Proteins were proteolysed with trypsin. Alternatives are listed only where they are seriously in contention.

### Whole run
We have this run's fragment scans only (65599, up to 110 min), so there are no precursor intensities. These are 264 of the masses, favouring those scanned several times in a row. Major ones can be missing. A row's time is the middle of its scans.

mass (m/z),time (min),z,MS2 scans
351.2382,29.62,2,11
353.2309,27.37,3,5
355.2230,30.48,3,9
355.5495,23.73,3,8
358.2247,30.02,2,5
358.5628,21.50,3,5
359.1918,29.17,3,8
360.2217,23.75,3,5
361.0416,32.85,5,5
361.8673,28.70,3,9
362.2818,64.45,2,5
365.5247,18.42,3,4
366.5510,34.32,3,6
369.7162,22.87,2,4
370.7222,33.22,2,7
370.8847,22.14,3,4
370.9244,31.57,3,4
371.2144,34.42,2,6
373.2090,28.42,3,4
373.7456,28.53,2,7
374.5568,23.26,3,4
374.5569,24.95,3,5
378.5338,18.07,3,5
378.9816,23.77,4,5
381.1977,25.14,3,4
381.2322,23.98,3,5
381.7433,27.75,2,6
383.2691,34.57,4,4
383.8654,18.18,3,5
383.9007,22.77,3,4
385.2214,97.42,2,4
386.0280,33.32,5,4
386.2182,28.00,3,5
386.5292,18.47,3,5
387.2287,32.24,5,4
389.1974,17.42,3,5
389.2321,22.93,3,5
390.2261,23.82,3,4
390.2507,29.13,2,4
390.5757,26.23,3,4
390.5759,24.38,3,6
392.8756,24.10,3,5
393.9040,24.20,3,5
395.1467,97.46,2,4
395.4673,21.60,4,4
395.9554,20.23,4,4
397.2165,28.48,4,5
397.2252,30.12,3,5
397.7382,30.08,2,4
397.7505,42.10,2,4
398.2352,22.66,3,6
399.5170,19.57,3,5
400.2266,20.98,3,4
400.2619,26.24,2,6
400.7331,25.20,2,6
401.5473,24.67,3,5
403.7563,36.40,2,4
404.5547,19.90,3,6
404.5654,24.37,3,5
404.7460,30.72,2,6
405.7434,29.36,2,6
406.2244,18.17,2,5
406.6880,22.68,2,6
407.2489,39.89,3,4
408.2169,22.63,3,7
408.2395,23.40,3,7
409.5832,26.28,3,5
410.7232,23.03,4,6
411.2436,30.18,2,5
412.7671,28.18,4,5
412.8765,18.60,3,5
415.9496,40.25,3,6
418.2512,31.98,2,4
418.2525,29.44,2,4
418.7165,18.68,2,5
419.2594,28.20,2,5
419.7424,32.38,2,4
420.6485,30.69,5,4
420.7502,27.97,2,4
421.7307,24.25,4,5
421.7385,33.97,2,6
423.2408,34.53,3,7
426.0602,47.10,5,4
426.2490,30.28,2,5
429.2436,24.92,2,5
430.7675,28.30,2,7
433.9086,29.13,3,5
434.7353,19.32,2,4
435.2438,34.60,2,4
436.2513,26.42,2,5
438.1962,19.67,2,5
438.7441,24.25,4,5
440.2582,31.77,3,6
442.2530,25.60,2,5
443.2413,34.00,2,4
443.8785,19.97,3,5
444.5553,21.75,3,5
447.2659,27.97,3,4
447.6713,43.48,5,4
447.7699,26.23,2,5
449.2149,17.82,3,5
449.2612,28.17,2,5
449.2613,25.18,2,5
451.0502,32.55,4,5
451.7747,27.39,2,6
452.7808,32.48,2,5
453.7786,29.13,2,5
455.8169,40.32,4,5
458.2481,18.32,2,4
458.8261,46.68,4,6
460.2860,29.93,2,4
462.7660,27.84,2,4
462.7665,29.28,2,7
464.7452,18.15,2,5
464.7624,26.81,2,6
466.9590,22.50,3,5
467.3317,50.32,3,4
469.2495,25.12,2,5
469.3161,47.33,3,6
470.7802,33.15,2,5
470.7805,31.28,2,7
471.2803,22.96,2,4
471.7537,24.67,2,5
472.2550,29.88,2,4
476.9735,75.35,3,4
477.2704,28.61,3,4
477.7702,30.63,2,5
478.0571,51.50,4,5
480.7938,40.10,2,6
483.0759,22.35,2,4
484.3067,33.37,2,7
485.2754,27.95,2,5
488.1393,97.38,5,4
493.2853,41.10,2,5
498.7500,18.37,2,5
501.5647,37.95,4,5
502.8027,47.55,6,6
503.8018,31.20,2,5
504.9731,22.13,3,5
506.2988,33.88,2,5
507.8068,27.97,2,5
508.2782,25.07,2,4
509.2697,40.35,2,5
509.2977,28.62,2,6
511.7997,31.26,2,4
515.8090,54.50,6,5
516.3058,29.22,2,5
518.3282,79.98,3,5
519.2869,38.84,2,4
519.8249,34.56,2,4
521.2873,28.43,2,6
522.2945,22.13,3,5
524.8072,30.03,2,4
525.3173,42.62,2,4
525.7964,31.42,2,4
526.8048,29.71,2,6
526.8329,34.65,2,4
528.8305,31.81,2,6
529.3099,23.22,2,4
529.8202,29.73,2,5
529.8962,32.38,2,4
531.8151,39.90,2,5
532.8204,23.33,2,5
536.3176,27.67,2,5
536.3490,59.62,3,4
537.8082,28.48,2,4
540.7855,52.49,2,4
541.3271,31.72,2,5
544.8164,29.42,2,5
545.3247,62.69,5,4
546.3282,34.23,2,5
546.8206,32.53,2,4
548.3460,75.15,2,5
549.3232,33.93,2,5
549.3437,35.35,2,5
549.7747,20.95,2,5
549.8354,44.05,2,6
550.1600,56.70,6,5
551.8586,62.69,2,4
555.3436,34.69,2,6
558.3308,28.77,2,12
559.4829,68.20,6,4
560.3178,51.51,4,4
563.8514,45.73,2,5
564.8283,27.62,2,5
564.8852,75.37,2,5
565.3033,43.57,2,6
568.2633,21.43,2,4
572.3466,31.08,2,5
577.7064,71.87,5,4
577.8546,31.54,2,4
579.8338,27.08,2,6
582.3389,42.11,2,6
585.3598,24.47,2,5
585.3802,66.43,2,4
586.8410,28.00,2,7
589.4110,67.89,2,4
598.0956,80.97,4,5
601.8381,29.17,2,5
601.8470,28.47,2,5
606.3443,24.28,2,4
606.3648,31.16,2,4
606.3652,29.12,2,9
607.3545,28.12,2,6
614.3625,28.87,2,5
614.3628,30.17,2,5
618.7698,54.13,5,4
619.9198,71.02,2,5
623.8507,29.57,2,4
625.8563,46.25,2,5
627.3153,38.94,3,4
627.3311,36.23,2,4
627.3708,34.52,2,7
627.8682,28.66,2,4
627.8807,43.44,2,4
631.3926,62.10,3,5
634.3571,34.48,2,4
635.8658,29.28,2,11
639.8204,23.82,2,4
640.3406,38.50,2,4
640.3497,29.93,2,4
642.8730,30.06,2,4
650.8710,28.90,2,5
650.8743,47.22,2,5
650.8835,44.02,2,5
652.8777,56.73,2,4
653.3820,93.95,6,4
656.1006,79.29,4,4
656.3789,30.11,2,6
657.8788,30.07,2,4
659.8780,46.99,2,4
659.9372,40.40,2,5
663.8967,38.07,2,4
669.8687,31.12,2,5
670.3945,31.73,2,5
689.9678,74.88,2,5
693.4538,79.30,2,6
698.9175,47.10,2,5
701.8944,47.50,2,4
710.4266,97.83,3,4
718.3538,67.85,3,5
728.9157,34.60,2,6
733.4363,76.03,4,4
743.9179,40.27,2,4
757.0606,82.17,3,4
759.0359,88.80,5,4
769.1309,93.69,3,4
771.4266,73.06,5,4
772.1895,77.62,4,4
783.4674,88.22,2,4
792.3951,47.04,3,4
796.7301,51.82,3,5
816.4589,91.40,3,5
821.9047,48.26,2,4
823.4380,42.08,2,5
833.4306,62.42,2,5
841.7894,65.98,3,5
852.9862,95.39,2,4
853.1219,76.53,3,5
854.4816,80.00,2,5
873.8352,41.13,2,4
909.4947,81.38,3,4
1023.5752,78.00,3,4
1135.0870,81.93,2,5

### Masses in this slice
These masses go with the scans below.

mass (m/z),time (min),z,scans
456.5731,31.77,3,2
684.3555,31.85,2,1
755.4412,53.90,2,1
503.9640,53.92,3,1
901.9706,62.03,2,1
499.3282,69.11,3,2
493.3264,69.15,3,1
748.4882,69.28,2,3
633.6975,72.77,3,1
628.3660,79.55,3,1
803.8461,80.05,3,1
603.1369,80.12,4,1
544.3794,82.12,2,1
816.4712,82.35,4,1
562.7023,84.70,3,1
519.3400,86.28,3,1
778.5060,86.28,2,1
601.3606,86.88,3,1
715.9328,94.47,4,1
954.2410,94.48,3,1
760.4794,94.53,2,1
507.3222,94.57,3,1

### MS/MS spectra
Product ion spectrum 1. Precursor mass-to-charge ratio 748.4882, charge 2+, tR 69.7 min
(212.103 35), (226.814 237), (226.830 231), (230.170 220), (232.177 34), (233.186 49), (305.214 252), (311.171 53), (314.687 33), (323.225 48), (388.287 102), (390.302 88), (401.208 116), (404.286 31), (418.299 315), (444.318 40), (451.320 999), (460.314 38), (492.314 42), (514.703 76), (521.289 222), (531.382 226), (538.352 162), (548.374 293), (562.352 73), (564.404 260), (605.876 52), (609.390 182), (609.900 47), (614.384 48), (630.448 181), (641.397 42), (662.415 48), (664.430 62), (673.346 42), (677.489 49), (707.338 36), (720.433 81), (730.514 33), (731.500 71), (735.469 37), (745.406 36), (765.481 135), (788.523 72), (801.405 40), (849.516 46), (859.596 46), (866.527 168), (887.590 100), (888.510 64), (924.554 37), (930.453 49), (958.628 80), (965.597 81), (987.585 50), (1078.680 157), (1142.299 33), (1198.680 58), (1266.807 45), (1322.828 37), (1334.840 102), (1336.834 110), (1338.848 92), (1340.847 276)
Candidate sequences:
1) [TMTpro]-ILVTGVASK[TMTpro] | 0.99
Fragment assignments:
mz,ion
305.214,whole tag
390.302,a1+
418.299,b1+
451.320,y1+
531.382,b2+
538.352,y2+
609.390,y3+
630.448,b3+
731.500,b4+
765.481,y5+
788.523,b5+
859.596,a6+
866.527,y6+
887.590,b6+
958.628,b7+
965.597,y7+
1078.680,y8+

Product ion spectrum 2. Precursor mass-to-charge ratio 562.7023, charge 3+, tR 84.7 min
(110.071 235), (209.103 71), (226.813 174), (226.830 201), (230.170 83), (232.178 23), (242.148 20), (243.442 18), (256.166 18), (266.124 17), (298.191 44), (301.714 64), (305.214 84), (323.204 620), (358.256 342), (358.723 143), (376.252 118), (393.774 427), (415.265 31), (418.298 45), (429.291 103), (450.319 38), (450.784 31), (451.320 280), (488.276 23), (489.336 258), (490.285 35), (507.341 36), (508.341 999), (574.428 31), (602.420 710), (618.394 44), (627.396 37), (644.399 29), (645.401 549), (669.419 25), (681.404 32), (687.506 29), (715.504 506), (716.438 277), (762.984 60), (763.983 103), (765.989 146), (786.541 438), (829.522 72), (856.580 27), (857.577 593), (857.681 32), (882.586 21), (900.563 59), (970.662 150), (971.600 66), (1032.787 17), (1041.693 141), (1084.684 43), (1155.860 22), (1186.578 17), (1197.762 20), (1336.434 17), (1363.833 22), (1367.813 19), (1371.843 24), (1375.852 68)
Candidate sequences:
1) [TMTpro]-ALLLAALAHGK[TMTpro] | 0.99
Fragment assignments:
mz,ion
110.071,H immonium
209.103,int. AH
256.166,int. LAA
266.124,int. AHG
305.214,whole tag
323.204,y3++
358.723,y4++
376.252,b1+
415.265,y5++
450.784,y6++
451.320,y1+
489.336,b2+
508.341,y2+
574.428,a3+
602.420,b3+
618.394,b10++
645.401,y3+
687.506,a4+
715.504,b4+
716.438,y4+
786.541,b5+
829.522,y5+
857.577,b6+
900.563,y6+
970.662,b7+
971.600,y7+
1041.693,b8+
1084.684,y8+
1197.762,y9+

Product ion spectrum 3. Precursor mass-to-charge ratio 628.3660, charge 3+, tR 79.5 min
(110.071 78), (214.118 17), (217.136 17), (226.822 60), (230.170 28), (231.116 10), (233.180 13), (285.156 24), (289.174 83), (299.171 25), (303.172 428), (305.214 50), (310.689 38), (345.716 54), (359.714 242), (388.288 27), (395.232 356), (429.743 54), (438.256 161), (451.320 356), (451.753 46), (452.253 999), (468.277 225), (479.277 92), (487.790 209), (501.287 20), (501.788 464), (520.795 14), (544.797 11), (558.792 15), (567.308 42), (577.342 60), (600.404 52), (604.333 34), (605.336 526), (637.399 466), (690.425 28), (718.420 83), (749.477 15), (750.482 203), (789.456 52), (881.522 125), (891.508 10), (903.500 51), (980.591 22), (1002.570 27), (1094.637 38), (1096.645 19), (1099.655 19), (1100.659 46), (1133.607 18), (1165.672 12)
Candidate sequences:
1) [TMTpro]-YHIANVMLWK[TMTpro] | 0.85
2) [TMTpro]-YHIANVMIWK[TMTpro] | 0.10
Leucine and isoleucine cannot be told apart here.
Fragment assignments, taking the likeliest candidate:
mz,ion
110.071,H immonium
214.118,int. NV
231.116,int. VM
285.156,int. ANV
299.171,int. IAN
303.172,b2++
305.214,whole tag
310.689,y2-NH3++
359.714,b3++
395.232,b4++
451.320,y1+
452.253,b5++
468.277,b1+
501.788,b6++
558.792,b7-NH3++
567.308,b7++
577.342,a2+
605.336,b2+
637.399,y2+
690.425,a3+
718.420,b3+
750.482,y3+
789.456,b4+
881.522,y4+
903.500,b5+
980.591,y5+
1002.570,b6+
1094.637,y6+
1133.607,b7+
1165.672,y7+

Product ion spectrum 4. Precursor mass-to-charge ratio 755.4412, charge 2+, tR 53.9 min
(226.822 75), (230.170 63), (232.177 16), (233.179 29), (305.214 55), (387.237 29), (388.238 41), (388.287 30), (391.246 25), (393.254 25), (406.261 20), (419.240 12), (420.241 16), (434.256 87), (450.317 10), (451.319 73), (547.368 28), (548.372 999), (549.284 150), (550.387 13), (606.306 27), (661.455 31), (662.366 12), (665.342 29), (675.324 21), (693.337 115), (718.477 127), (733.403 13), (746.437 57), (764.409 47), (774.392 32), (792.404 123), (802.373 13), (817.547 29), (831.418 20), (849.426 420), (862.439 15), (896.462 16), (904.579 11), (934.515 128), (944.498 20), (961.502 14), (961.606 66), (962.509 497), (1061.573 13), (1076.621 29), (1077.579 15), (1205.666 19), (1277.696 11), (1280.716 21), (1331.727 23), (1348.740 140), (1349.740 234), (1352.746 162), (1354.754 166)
Candidate sequences:
1) [TMTpro]-EDGSVGIPK[TMTpro] | 0.99
Fragment assignments:
mz,ion
305.214,whole tag
406.261,a1+
434.256,b1+
451.319,y1+
548.372,y2+
549.284,b2+
606.306,b3+
661.455,y3+
665.342,a4+
675.324,b4-H2O+
693.337,b4+
718.477,y4+
746.437,p-H2O++
764.409,a5+
774.392,b5-H2O+
792.404,b5+
817.547,y5+
831.418,b6-H2O+
849.426,b6+
904.579,y6+
934.515,a7+
944.498,b7-H2O+
961.606,y7+
962.509,b7+
1076.621,y8+

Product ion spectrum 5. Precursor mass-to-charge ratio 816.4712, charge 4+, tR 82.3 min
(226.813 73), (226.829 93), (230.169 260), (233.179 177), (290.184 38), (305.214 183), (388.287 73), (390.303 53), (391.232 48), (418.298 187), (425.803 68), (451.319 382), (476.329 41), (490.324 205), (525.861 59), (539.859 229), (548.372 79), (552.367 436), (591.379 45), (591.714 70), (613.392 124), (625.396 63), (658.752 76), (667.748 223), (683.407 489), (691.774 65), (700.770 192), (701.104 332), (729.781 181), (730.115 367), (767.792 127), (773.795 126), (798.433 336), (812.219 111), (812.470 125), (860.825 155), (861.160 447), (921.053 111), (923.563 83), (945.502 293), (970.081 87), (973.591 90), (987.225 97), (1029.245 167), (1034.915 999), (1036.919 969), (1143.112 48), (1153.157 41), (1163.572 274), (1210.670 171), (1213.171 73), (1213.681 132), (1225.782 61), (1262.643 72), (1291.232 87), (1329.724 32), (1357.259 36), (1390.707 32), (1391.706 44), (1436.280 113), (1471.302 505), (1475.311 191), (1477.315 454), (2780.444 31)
Candidate sequences:
1) [TMTpro]-LK[TMTpro]EVFGGK[TMTpro]TQVSMFDMTK[TMTpro] | 0.99
Fragment assignments:
mz,ion
305.214,whole tag
390.303,a1+
418.298,b1+
425.803,b2++
451.319,y1+
490.324,b3++
539.859,b4++
552.367,y2+
591.379,b8+++
591.714,b8+++ M+1
613.392,b5++
667.748,b10+++
683.407,y3+
700.770,b11+++
701.104,b11+++ M+1
729.781,b12+++
730.115,b12+++ M+1
798.433,y4+
812.219,p-NH3++++
812.470,p-NH3++++ M+1
860.825,b15+++
861.160,b15+++ M+1
945.502,y5+
1163.572,y7+
1225.782,b5+
1262.643,y8+
1390.707,y9+
1391.706,y9+ M+1

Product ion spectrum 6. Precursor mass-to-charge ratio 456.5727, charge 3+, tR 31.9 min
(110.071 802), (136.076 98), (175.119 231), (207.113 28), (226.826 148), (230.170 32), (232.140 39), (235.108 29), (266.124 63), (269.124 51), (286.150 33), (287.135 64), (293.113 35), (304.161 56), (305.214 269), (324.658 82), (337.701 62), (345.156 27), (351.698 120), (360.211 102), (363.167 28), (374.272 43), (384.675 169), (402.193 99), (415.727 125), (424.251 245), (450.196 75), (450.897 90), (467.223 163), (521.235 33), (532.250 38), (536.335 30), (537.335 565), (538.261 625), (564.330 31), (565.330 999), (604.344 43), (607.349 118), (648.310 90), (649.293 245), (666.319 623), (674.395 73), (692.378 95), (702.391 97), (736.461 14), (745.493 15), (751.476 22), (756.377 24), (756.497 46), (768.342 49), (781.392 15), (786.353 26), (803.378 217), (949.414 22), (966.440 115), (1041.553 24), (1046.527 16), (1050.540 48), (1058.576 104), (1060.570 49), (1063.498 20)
Candidate sequences:
1) [TMTpro]-PYHQAYER | 0.99
Fragment assignments:
mz,ion
110.071,H immonium
136.076,Y immonium
175.119,y1+
207.113,int. AY-CO
235.108,int. AY
266.124,int. HQ
286.150,y2-H2O+
287.135,y2-NH3+
293.113,int. YE
304.161,y2+
305.214,whole tag
324.658,y5-H2O++
351.698,b3++
363.167,int. QAY
374.272,a1+
402.193,y6++
415.727,b4++
450.196,y3-NH3+
450.897,p-NH3+++
467.223,y3+
521.235,y4-NH3+
537.335,a2+
538.261,y4+
565.330,b2+
648.310,y5-H2O+
649.293,y5-NH3+
666.319,y5+
674.395,a3+
702.391,b3+
786.353,y6-NH3+
803.378,y6+
949.414,y7-NH3+
966.440,y7+
1046.527,b6-H2O+

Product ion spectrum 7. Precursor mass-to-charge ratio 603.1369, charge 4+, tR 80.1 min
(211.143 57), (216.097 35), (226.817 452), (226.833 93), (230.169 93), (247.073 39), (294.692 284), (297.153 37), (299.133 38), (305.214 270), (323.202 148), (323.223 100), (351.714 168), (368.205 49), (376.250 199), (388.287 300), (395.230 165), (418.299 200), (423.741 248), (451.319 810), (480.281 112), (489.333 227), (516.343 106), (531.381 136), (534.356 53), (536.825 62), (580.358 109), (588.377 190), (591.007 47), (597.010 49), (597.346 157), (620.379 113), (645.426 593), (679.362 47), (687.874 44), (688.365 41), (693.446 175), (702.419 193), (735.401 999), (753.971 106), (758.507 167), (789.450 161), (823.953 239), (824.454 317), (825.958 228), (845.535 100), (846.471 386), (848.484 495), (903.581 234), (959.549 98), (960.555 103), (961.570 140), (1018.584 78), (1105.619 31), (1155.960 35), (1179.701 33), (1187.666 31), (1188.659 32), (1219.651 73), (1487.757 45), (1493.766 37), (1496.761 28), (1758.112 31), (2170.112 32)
Candidate sequences:
1) [TMTpro]-LLNISQTK[TMTpro]PILEK[TMTpro] | 0.99
Fragment assignments:
mz,ion
305.214,whole tag
418.299,b1+
451.319,y1+
531.381,b2+
580.358,y2+
645.426,b3+
693.446,y3+
753.971,b8++
758.507,b4+
845.535,b5+
903.581,y5+
Apparently also in the isolation window: [TMTpro]-ALMDLLGSGGHK[TMTpro]/3 at m/z 603.02, with b2+ 489.333, y2+ 588.377, b3+ 620.379, y4+ 702.419, b4+ 735.401, y5+ 789.450, y6+ 846.471, b5+ 848.484, b6+ 961.570, b7+ 1018.584, b8+ 1105.619, y9+ 1187.666

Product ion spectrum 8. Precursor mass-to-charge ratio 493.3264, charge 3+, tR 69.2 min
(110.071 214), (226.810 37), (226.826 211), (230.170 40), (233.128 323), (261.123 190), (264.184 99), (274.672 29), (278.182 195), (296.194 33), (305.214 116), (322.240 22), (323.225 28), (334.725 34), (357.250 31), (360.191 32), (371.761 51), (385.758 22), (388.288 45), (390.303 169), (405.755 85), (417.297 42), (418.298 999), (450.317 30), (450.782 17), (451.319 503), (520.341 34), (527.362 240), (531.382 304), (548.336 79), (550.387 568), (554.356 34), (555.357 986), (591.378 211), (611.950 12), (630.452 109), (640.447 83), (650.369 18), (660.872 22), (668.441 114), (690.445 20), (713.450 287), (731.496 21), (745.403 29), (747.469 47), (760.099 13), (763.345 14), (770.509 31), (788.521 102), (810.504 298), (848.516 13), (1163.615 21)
Relative to scan 1, this peptide measures about 18.00 Da lighter. The peaks in common include that scan's b1+, b2+, b3+, b4+, b5+ and y1+. Moved by the same mass: that scan's y2+ to 520.341, y3+ to 591.378, y5+ to 747.469, y6+ to 848.516.
Candidate sequences:
1) [TMTpro]-ILVTGVAS[Dehydrated]K[TMTpro] | 0.90
Fragment assignments:
mz,ion
296.194,y3++
305.214,whole tag
390.303,a1+
418.298,b1+
451.319,y1+
520.341,y2+
531.382,b2+
591.378,y3+
630.452,b3+
690.445,y4+
731.496,b4+
747.469,y5+
770.509,b5-H2O+
788.521,b5+
848.516,y6+

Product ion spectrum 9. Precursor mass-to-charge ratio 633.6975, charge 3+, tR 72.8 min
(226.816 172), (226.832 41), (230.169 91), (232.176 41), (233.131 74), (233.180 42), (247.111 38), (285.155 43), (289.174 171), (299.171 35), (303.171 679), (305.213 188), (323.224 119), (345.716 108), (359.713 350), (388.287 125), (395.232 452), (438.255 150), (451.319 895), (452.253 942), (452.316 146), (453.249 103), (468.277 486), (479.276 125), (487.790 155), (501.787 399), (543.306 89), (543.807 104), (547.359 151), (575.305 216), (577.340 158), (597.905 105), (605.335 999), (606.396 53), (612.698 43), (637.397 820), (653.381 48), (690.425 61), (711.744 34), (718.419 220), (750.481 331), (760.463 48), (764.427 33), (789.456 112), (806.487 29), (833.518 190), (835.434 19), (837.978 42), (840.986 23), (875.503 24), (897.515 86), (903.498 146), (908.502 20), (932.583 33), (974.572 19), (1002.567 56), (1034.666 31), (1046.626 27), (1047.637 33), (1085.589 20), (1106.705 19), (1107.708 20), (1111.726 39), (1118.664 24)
Against scan 3, this peptide measures about 15.99 Da heavier. The peaks in common include that scan's b4++, b5+, b5++, b6+, b6++, y1+, y2+ and y3+. Moved by the same mass, divided by the ion's charge: that scan's b7++ to 575.305, y4+ to 897.515.
Candidate sequences:
1) [TMTpro]-YHIANVM[Oxidation]LWK[TMTpro] | 0.85
2) [TMTpro]-YHIANVM[Oxidation]IWK[TMTpro] | 0.10
Leucine and isoleucine cannot be told apart here.
Fragment assignments, taking the likeliest candidate:
mz,ion
247.111,int. VM[Oxidation]
285.155,int. ANV
299.171,int. IAN
303.171,b2++
305.213,whole tag
359.713,b3++
395.232,b4++
451.319,y1+
452.253,b5++
468.277,b1+
501.787,b6++
575.305,b7++
577.340,a2+
605.335,b2+
637.397,y2+
690.425,a3+
718.419,b3+
750.481,y3+
789.456,b4+
833.518,y4-CH4SO+
875.503,a5+
897.515,y4+
903.498,b5+
932.583,y5-CH4SO+
974.572,a6+
1002.567,b6+
1046.626,y6-CH4SO+
1047.637,y6-CH4SO+ M+1

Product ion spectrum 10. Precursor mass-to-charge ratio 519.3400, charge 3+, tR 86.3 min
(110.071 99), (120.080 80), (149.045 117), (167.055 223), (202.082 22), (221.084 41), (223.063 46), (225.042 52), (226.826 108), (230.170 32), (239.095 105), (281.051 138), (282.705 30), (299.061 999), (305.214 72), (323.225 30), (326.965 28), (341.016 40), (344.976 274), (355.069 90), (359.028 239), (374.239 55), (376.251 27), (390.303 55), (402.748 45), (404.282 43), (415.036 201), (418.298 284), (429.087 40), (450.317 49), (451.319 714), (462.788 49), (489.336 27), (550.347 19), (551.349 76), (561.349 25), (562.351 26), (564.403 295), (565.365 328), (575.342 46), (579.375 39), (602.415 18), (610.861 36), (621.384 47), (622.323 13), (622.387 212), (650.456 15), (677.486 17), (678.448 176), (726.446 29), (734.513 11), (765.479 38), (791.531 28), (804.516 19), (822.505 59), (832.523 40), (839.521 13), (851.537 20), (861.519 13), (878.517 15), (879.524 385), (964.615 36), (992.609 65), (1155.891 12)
Candidate sequences:
1) [TMTpro]-IFLSGGLIK[TMTpro] | 0.99
Fragment assignments:
mz,ion
120.080,F immonium
202.082,int. SGG
282.705,y2++
305.214,whole tag
390.303,a1+
418.298,b1+
451.319,y1+
561.349,y8-NH3++
564.403,y2+
565.365,b2+
650.456,a3+
677.486,y3+
678.448,b3+
734.513,y4+
765.479,b4+
791.531,y5+
822.505,b5+
861.519,b6-H2O+
879.524,b6+
964.615,a7+
992.609,b7+

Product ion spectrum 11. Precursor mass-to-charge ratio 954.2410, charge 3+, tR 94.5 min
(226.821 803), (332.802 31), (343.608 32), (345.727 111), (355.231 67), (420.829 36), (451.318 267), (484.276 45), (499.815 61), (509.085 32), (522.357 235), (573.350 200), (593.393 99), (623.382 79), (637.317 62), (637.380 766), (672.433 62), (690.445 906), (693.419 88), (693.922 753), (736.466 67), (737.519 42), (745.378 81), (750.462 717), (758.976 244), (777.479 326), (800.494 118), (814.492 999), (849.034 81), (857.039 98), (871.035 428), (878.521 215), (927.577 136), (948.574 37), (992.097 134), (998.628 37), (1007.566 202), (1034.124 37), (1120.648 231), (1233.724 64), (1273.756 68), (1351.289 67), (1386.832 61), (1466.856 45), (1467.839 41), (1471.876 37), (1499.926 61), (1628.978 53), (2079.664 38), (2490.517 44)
Candidate sequences:
1) [TMTpro]-K[TMTpro]GGFFQLLQLLETSPAAK[TMTpro] | 0.99
Fragment assignments:
mz,ion
345.727,y4++
355.231,int. QLL
451.318,y1+
484.276,int. QLLE
499.815,b4++
522.357,y2+
573.350,b5++
593.393,y3+
637.380,b6++
672.433,y4-H2O+
690.445,y4+
693.922,b7++
737.519,b1+
750.462,b8++
777.479,y5+
814.492,b9++
871.035,b10++
878.521,y6+
927.577,b11++
948.574,p-NH3+++
992.097,b12++
998.628,b4+
1007.566,y7+
1120.648,y8+
1233.724,y9+
1273.756,b6+
1386.832,b7+
1499.926,b8+

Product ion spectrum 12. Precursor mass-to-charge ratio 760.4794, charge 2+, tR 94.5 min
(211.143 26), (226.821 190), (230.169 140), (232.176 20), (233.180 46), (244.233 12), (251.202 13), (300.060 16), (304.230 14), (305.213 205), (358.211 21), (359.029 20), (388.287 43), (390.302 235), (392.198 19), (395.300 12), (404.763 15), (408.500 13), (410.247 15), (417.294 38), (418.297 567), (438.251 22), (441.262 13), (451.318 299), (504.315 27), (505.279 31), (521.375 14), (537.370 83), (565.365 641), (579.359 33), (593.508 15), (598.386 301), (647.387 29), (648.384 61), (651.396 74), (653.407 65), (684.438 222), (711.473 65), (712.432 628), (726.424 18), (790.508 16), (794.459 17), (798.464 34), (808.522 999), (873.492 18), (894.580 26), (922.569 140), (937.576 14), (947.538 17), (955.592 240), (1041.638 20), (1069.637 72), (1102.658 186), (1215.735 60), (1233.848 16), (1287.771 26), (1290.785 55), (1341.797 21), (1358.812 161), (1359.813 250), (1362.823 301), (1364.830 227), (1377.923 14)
Candidate sequences:
1) [TMTpro]-LFFPLFK[TMTpro] | 0.99
Fragment assignments:
mz,ion
211.143,int. PL
305.213,whole tag
358.211,int. FPL
390.302,a1+
392.198,int. FFP
404.763,y4++
418.297,b1+
451.318,y1+
505.279,int. FFPL
537.370,a2+
565.365,b2+
598.386,y2+
684.438,a3+
711.473,y3+
712.432,b3+
790.508,y4-H2O+
808.522,y4+
894.580,a5+
922.569,b5+
955.592,y5+
1041.638,a6+
1069.637,b6+
1102.658,y6+

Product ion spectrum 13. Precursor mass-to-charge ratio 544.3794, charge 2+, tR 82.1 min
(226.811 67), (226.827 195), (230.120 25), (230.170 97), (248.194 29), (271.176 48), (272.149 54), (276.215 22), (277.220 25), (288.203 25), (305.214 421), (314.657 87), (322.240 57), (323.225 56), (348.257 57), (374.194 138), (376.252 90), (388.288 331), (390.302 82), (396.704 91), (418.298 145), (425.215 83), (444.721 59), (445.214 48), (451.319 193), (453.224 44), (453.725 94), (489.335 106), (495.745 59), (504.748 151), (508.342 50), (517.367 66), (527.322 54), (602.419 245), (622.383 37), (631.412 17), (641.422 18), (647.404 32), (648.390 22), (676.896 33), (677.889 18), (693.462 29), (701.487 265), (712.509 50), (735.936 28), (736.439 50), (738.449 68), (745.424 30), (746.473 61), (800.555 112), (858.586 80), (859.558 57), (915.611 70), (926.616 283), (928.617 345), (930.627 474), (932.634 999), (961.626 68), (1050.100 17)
Candidate sequences:
1) [TMTpro]-ALLVVLR | 0.90
Fragment assignments:
mz,ion
271.176,y2-NH3+
288.203,y2+
305.214,whole tag
348.257,a1+
376.252,b1+
489.335,b2+
602.419,b3+
701.487,b4+
712.509,y6+
800.555,b5+

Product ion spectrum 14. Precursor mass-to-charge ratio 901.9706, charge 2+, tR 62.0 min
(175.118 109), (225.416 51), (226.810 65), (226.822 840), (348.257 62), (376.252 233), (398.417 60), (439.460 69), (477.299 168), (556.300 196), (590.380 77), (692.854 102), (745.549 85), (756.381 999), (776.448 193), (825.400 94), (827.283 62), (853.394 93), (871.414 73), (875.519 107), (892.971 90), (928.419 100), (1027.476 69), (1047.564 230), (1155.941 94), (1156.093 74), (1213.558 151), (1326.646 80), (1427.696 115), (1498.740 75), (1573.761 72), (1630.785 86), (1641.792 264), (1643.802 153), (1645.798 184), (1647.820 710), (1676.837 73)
Candidate sequences:
1) [TMTpro]-ATLGEVGN[Deamidated]AEHMLR | 0.99
Fragment assignments:
mz,ion
175.118,y1+
348.257,a1+
376.252,b1+
477.299,b2+
556.300,y4+
590.380,b3+
692.854,b11++
756.381,y6+
776.448,b5+
853.394,y7-H2O+
871.414,y7+
875.519,b6+
892.971,p-H2O++
928.419,y8+
1047.564,b8+
1213.558,y11+
1326.646,y12+
1427.696,y13+

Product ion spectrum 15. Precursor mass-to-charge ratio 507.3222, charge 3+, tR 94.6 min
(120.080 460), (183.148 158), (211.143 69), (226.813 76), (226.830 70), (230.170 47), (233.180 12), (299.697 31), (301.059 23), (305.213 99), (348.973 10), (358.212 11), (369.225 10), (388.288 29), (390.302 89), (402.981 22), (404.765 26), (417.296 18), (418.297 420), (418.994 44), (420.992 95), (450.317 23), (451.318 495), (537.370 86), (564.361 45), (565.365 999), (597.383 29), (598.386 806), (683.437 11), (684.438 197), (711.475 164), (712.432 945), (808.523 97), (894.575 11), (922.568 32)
The same neutral mass as scan 12, at another charge and at about the same time. Recurring here: that scan's b2+, b3+, b5+, y1+, y2+, y3+, y4+ and y4++.
Candidate sequences:
1) [TMTpro]-LFFPLFK[TMTpro] | 0.99
Fragment assignments:
mz,ion
120.080,F immonium
183.148,int. PL-CO
211.143,int. PL
299.697,y2++
305.213,whole tag
358.212,int. FPL
390.302,a1+
404.765,y4++
418.297,b1+
451.318,y1+
537.370,a2+
565.365,b2+
598.386,y2+
684.438,a3+
711.475,y3+
712.432,b3+
808.523,y4+
894.575,a5+
922.568,b5+

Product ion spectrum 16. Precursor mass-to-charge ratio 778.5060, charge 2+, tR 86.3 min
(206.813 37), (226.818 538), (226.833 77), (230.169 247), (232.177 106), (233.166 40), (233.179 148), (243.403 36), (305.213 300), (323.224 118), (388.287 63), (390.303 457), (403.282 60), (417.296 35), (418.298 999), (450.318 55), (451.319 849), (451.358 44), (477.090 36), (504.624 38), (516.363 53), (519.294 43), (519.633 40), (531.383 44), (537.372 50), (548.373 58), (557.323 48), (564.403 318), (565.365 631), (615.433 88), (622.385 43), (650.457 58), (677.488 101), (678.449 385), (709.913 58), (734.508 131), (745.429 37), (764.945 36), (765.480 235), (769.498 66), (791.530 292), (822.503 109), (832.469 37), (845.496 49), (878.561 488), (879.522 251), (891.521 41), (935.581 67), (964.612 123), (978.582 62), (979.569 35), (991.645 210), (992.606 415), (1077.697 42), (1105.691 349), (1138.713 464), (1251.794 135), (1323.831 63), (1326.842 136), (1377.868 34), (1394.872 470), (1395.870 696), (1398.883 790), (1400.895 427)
The same neutral mass as scan 10, at another charge and at about the same time. Recurring here: scan 10's b5+, b6+, b7+, y1+, y2+, y3+, y4+ and y5+.
Candidate sequences:
1) [TMTpro]-IFLSGGLIK[TMTpro] | 0.99
Fragment assignments:
mz,ion
305.213,whole tag
390.303,a1+
418.298,b1+
451.319,y1+
537.372,a2+
564.403,y2+
565.365,b2+
650.457,a3+
677.488,y3+
678.449,b3+
734.508,y4+
765.480,b4+
769.498,p-H2O++
791.530,y5+
822.503,b5+
878.561,y6+
879.522,b6+
964.612,a7+
991.645,y7+
992.606,b7+
1077.697,a8+
1105.691,b8+
1138.713,y8+

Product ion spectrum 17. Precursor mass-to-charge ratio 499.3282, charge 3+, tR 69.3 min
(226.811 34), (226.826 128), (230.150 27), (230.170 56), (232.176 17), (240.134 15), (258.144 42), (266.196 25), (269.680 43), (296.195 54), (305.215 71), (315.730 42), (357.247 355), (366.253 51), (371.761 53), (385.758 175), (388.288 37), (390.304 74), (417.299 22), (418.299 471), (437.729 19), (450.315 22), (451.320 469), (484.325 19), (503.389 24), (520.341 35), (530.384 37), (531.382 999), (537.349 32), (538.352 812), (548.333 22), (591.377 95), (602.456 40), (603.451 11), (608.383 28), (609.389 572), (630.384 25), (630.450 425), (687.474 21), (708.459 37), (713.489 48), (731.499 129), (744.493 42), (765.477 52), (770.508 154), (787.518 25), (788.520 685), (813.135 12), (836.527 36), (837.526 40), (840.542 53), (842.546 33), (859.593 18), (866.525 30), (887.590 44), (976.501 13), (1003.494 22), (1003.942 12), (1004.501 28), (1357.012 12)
The same neutral mass as scan 1, in a different charge state and at about the same time. Recurring here: that scan's b4+, b5+, b6+, y1+, y2+, y3+, y5+ and y6+.
Candidate sequences:
1) [TMTpro]-ILVTGVASK[TMTpro] | 0.99
Fragment assignments:
mz,ion
240.134,int. VTG-H2O
258.144,int. VTG
269.680,y2++
296.195,y3-H2O++
305.215,whole tag
390.304,a1+
418.299,b1+
451.320,y1+
503.389,a2+
520.341,y2-H2O+
531.382,b2+
538.352,y2+
591.377,y3-H2O+
602.456,a3+
609.389,y3+
630.450,b3+
708.459,y4+
713.489,b4-H2O+
731.499,b4+
765.477,y5+
770.508,b5-H2O+
788.520,b5+
859.593,a6+
866.525,y6+
887.590,b6+

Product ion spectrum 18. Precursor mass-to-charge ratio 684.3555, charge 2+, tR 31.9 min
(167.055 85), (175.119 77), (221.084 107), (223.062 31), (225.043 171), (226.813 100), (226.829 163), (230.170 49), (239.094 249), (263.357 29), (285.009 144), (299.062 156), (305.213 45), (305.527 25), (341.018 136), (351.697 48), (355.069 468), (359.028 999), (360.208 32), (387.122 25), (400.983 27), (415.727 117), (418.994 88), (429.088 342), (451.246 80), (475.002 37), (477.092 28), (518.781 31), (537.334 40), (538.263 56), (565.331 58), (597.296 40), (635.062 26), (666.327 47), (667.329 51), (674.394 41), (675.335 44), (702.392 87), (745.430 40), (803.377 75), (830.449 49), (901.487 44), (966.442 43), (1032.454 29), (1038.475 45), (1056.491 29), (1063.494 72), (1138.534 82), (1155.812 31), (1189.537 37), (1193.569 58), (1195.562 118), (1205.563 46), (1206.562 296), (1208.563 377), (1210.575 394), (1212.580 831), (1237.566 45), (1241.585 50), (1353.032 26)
Same neutral mass as scan 6, in a different charge state and at about the same time. Shared peaks include that scan's b2+, b3+, b4++, y1+, y4+, y5+, y6+ and y7+.
Candidate sequences:
1) [TMTpro]-PYHQAYER | 0.85
2) another sequence or form | 0.15
Fragment assignments:
mz,ion
175.119,y1+
305.213,whole tag
415.727,b4++
451.246,b5++
537.334,a2+
538.263,y4+
565.331,b2+
597.296,b7++
666.327,y5+
674.394,a3+
702.392,b3+
803.377,y6+
830.449,b4+
901.487,b5+
966.442,y7+

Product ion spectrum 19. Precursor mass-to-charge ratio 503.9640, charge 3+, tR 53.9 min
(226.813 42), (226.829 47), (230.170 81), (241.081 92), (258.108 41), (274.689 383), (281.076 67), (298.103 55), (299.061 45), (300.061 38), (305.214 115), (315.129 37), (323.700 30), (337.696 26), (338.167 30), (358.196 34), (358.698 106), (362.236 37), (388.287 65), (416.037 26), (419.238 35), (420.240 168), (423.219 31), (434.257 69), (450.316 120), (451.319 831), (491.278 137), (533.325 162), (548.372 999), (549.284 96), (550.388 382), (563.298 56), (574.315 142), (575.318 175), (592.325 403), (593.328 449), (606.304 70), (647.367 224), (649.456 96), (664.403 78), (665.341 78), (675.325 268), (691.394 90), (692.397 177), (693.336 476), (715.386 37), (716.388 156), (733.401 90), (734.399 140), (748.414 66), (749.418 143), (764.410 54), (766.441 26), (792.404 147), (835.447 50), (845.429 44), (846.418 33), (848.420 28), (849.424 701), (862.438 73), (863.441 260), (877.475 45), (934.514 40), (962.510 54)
Same neutral mass as scan 4, in a different charge state and at about the same time. Shared peaks include that scan's b2+, b3+, b4+, b5+, b6+, b7+, y1+ and y2+.
Candidate sequences:
1) [TMTpro]-EDGSVGIPK[TMTpro] | 0.99
Fragment assignments:
mz,ion
274.689,y2++
305.214,whole tag
434.257,b1+
451.319,y1+
548.372,y2+
549.284,b2+
606.304,b3+
665.341,a4+
675.325,b4-H2O+
693.336,b4+
764.410,a5+
792.404,b5+
849.424,b6+
934.514,a7+
962.510,b7+

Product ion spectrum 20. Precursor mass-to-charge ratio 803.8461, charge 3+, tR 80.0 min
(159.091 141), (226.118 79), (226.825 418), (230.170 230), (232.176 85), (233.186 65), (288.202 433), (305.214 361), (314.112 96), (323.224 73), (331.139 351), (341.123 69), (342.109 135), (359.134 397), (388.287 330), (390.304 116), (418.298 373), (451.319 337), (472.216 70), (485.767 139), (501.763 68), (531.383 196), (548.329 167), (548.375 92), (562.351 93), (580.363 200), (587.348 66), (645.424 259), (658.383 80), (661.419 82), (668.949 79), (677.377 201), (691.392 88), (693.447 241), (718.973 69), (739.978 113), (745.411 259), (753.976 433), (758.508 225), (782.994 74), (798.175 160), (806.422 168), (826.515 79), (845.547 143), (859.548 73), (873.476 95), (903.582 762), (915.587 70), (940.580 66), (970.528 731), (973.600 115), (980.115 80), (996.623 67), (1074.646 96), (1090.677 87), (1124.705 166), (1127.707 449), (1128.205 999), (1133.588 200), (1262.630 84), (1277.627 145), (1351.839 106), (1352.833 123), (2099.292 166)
The same neutral mass as scan 7, at another charge and at about the same time. The peaks in common include that scan's b3+, b4+, b5+, b8++, y1+, y2+, y3+ and y5+.
Candidate sequences:
1) [TMTpro]-LLNISQTK[TMTpro]PILEK[TMTpro] | 0.99
Fragment assignments:
mz,ion
305.214,whole tag
390.304,a1+
418.298,b1+
451.319,y1+
531.383,b2+
562.351,y2-H2O+
580.363,y2+
645.424,b3+
693.447,y3+
718.973,y7++
753.976,b8++
758.508,b4+
782.994,y8++
798.175,p-NH3+++
826.515,y9++
845.547,b5+
903.582,y5+
915.587,b11++
973.600,b6+
980.115,b12++
996.623,y12++
1074.646,b7+

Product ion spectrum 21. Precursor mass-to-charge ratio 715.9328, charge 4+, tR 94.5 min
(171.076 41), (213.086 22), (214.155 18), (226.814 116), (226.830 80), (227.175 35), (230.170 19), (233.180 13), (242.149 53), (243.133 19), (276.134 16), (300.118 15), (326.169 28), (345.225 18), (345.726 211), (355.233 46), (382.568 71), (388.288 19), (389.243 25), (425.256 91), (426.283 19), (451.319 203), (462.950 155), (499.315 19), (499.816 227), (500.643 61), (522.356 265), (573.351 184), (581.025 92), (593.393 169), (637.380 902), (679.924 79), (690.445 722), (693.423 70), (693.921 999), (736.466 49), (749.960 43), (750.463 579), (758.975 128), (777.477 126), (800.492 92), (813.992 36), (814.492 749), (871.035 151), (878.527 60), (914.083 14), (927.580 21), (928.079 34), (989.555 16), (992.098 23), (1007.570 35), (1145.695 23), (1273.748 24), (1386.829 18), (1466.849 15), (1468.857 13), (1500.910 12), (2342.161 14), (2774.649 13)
The same neutral mass as scan 11, at another charge and at about the same time. The peaks in common include scan 11's y1+, y2+, y3+, y4+, y4++, y5+, y6+ and y7+.
Candidate sequences:
1) [TMTpro]-K[TMTpro]GGFFQLLQLLETSPAAK[TMTpro] | 0.99
Fragment assignments:
mz,ion
214.155,int. QL-CO
227.175,int. LL
242.149,int. QL
243.133,int. LE
276.134,int. FQ
345.726,y4++
355.233,int. QLL
389.243,y5++
426.283,b3++
451.319,y1+
499.816,b4++
522.356,y2+
573.351,b5++
593.393,y3+
637.380,b6++
690.445,y4+
693.921,b7++
750.463,b8++
777.477,y5+
814.492,b9++
871.035,b10++
878.527,y6+
927.580,b11++
928.079,b11++ M+1
989.555,y7-H2O+
992.098,b12++
1007.570,y7+
1145.695,b5+
1273.748,b6+
1386.829,b7+

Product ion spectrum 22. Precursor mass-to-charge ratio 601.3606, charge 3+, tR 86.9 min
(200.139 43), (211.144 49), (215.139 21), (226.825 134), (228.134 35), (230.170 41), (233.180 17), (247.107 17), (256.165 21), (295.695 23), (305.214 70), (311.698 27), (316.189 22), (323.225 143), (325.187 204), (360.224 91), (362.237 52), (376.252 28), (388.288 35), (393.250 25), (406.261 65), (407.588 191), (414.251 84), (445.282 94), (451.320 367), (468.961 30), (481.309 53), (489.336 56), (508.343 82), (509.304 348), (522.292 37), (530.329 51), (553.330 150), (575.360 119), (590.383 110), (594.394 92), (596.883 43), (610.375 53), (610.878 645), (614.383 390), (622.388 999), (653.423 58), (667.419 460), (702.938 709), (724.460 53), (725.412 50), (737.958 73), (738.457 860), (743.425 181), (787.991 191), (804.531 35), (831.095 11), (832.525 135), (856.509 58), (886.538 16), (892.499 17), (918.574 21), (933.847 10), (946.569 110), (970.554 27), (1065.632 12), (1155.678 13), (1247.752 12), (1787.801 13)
Candidate sequences:
1) [TMTpro]-GFLPLNLEYK[TMTpro] | 0.99
Fragment assignments:
mz,ion
305.214,whole tag
325.187,int. PLN
362.237,b1+
451.320,y1+
481.309,a2+
509.304,b2+
594.394,a3+
614.383,y2+
622.388,b3+
725.412,y3-H2O+
743.425,y3+
804.531,a5+
832.525,b5+
856.509,y4+
918.574,a6+
946.569,b6+
970.554,y5+
1065.632,y6-H2O+

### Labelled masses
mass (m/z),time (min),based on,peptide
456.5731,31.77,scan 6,[TMTpro]-PYHQAYER
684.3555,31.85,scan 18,[TMTpro]-PYHQAYER
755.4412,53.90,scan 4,[TMTpro]-EDGSVGIPK[TMTpro]
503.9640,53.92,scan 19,[TMTpro]-EDGSVGIPK[TMTpro]
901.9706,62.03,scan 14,[TMTpro]-ATLGEVGN[Deamidated]AEHMLR
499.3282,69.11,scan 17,[TMTpro]-ILVTGVASK[TMTpro]
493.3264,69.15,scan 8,[TMTpro]-ILVTGVAS[Dehydrated]K[TMTpro]
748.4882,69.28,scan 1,[TMTpro]-ILVTGVASK[TMTpro]
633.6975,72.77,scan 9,[TMTpro]-YHIANVM[Oxidation]LWK[TMTpro]
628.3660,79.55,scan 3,[TMTpro]-YHIANVMLWK[TMTpro]
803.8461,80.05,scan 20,[TMTpro]-LLNISQTK[TMTpro]PILEK[TMTpro]
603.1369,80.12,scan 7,[TMTpro]-LLNISQTK[TMTpro]PILEK[TMTpro]
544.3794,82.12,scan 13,[TMTpro]-ALLVVLR
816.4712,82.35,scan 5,[TMTpro]-LK[TMTpro]EVFGGK[TMTpro]TQVSMFDMTK[TMTpro]
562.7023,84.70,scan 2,[TMTpro]-ALLLAALAHGK[TMTpro]
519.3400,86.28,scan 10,[TMTpro]-IFLSGGLIK[TMTpro]
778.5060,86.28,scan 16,[TMTpro]-IFLSGGLIK[TMTpro]
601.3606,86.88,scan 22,[TMTpro]-GFLPLNLEYK[TMTpro]
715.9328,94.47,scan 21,[TMTpro]-K[TMTpro]GGFFQLLQLLETSPAAK[TMTpro]
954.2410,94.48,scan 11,[TMTpro]-K[TMTpro]GGFFQLLQLLETSPAAK[TMTpro]
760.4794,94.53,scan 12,[TMTpro]-LFFPLFK[TMTpro]
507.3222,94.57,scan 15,[TMTpro]-LFFPLFK[TMTpro]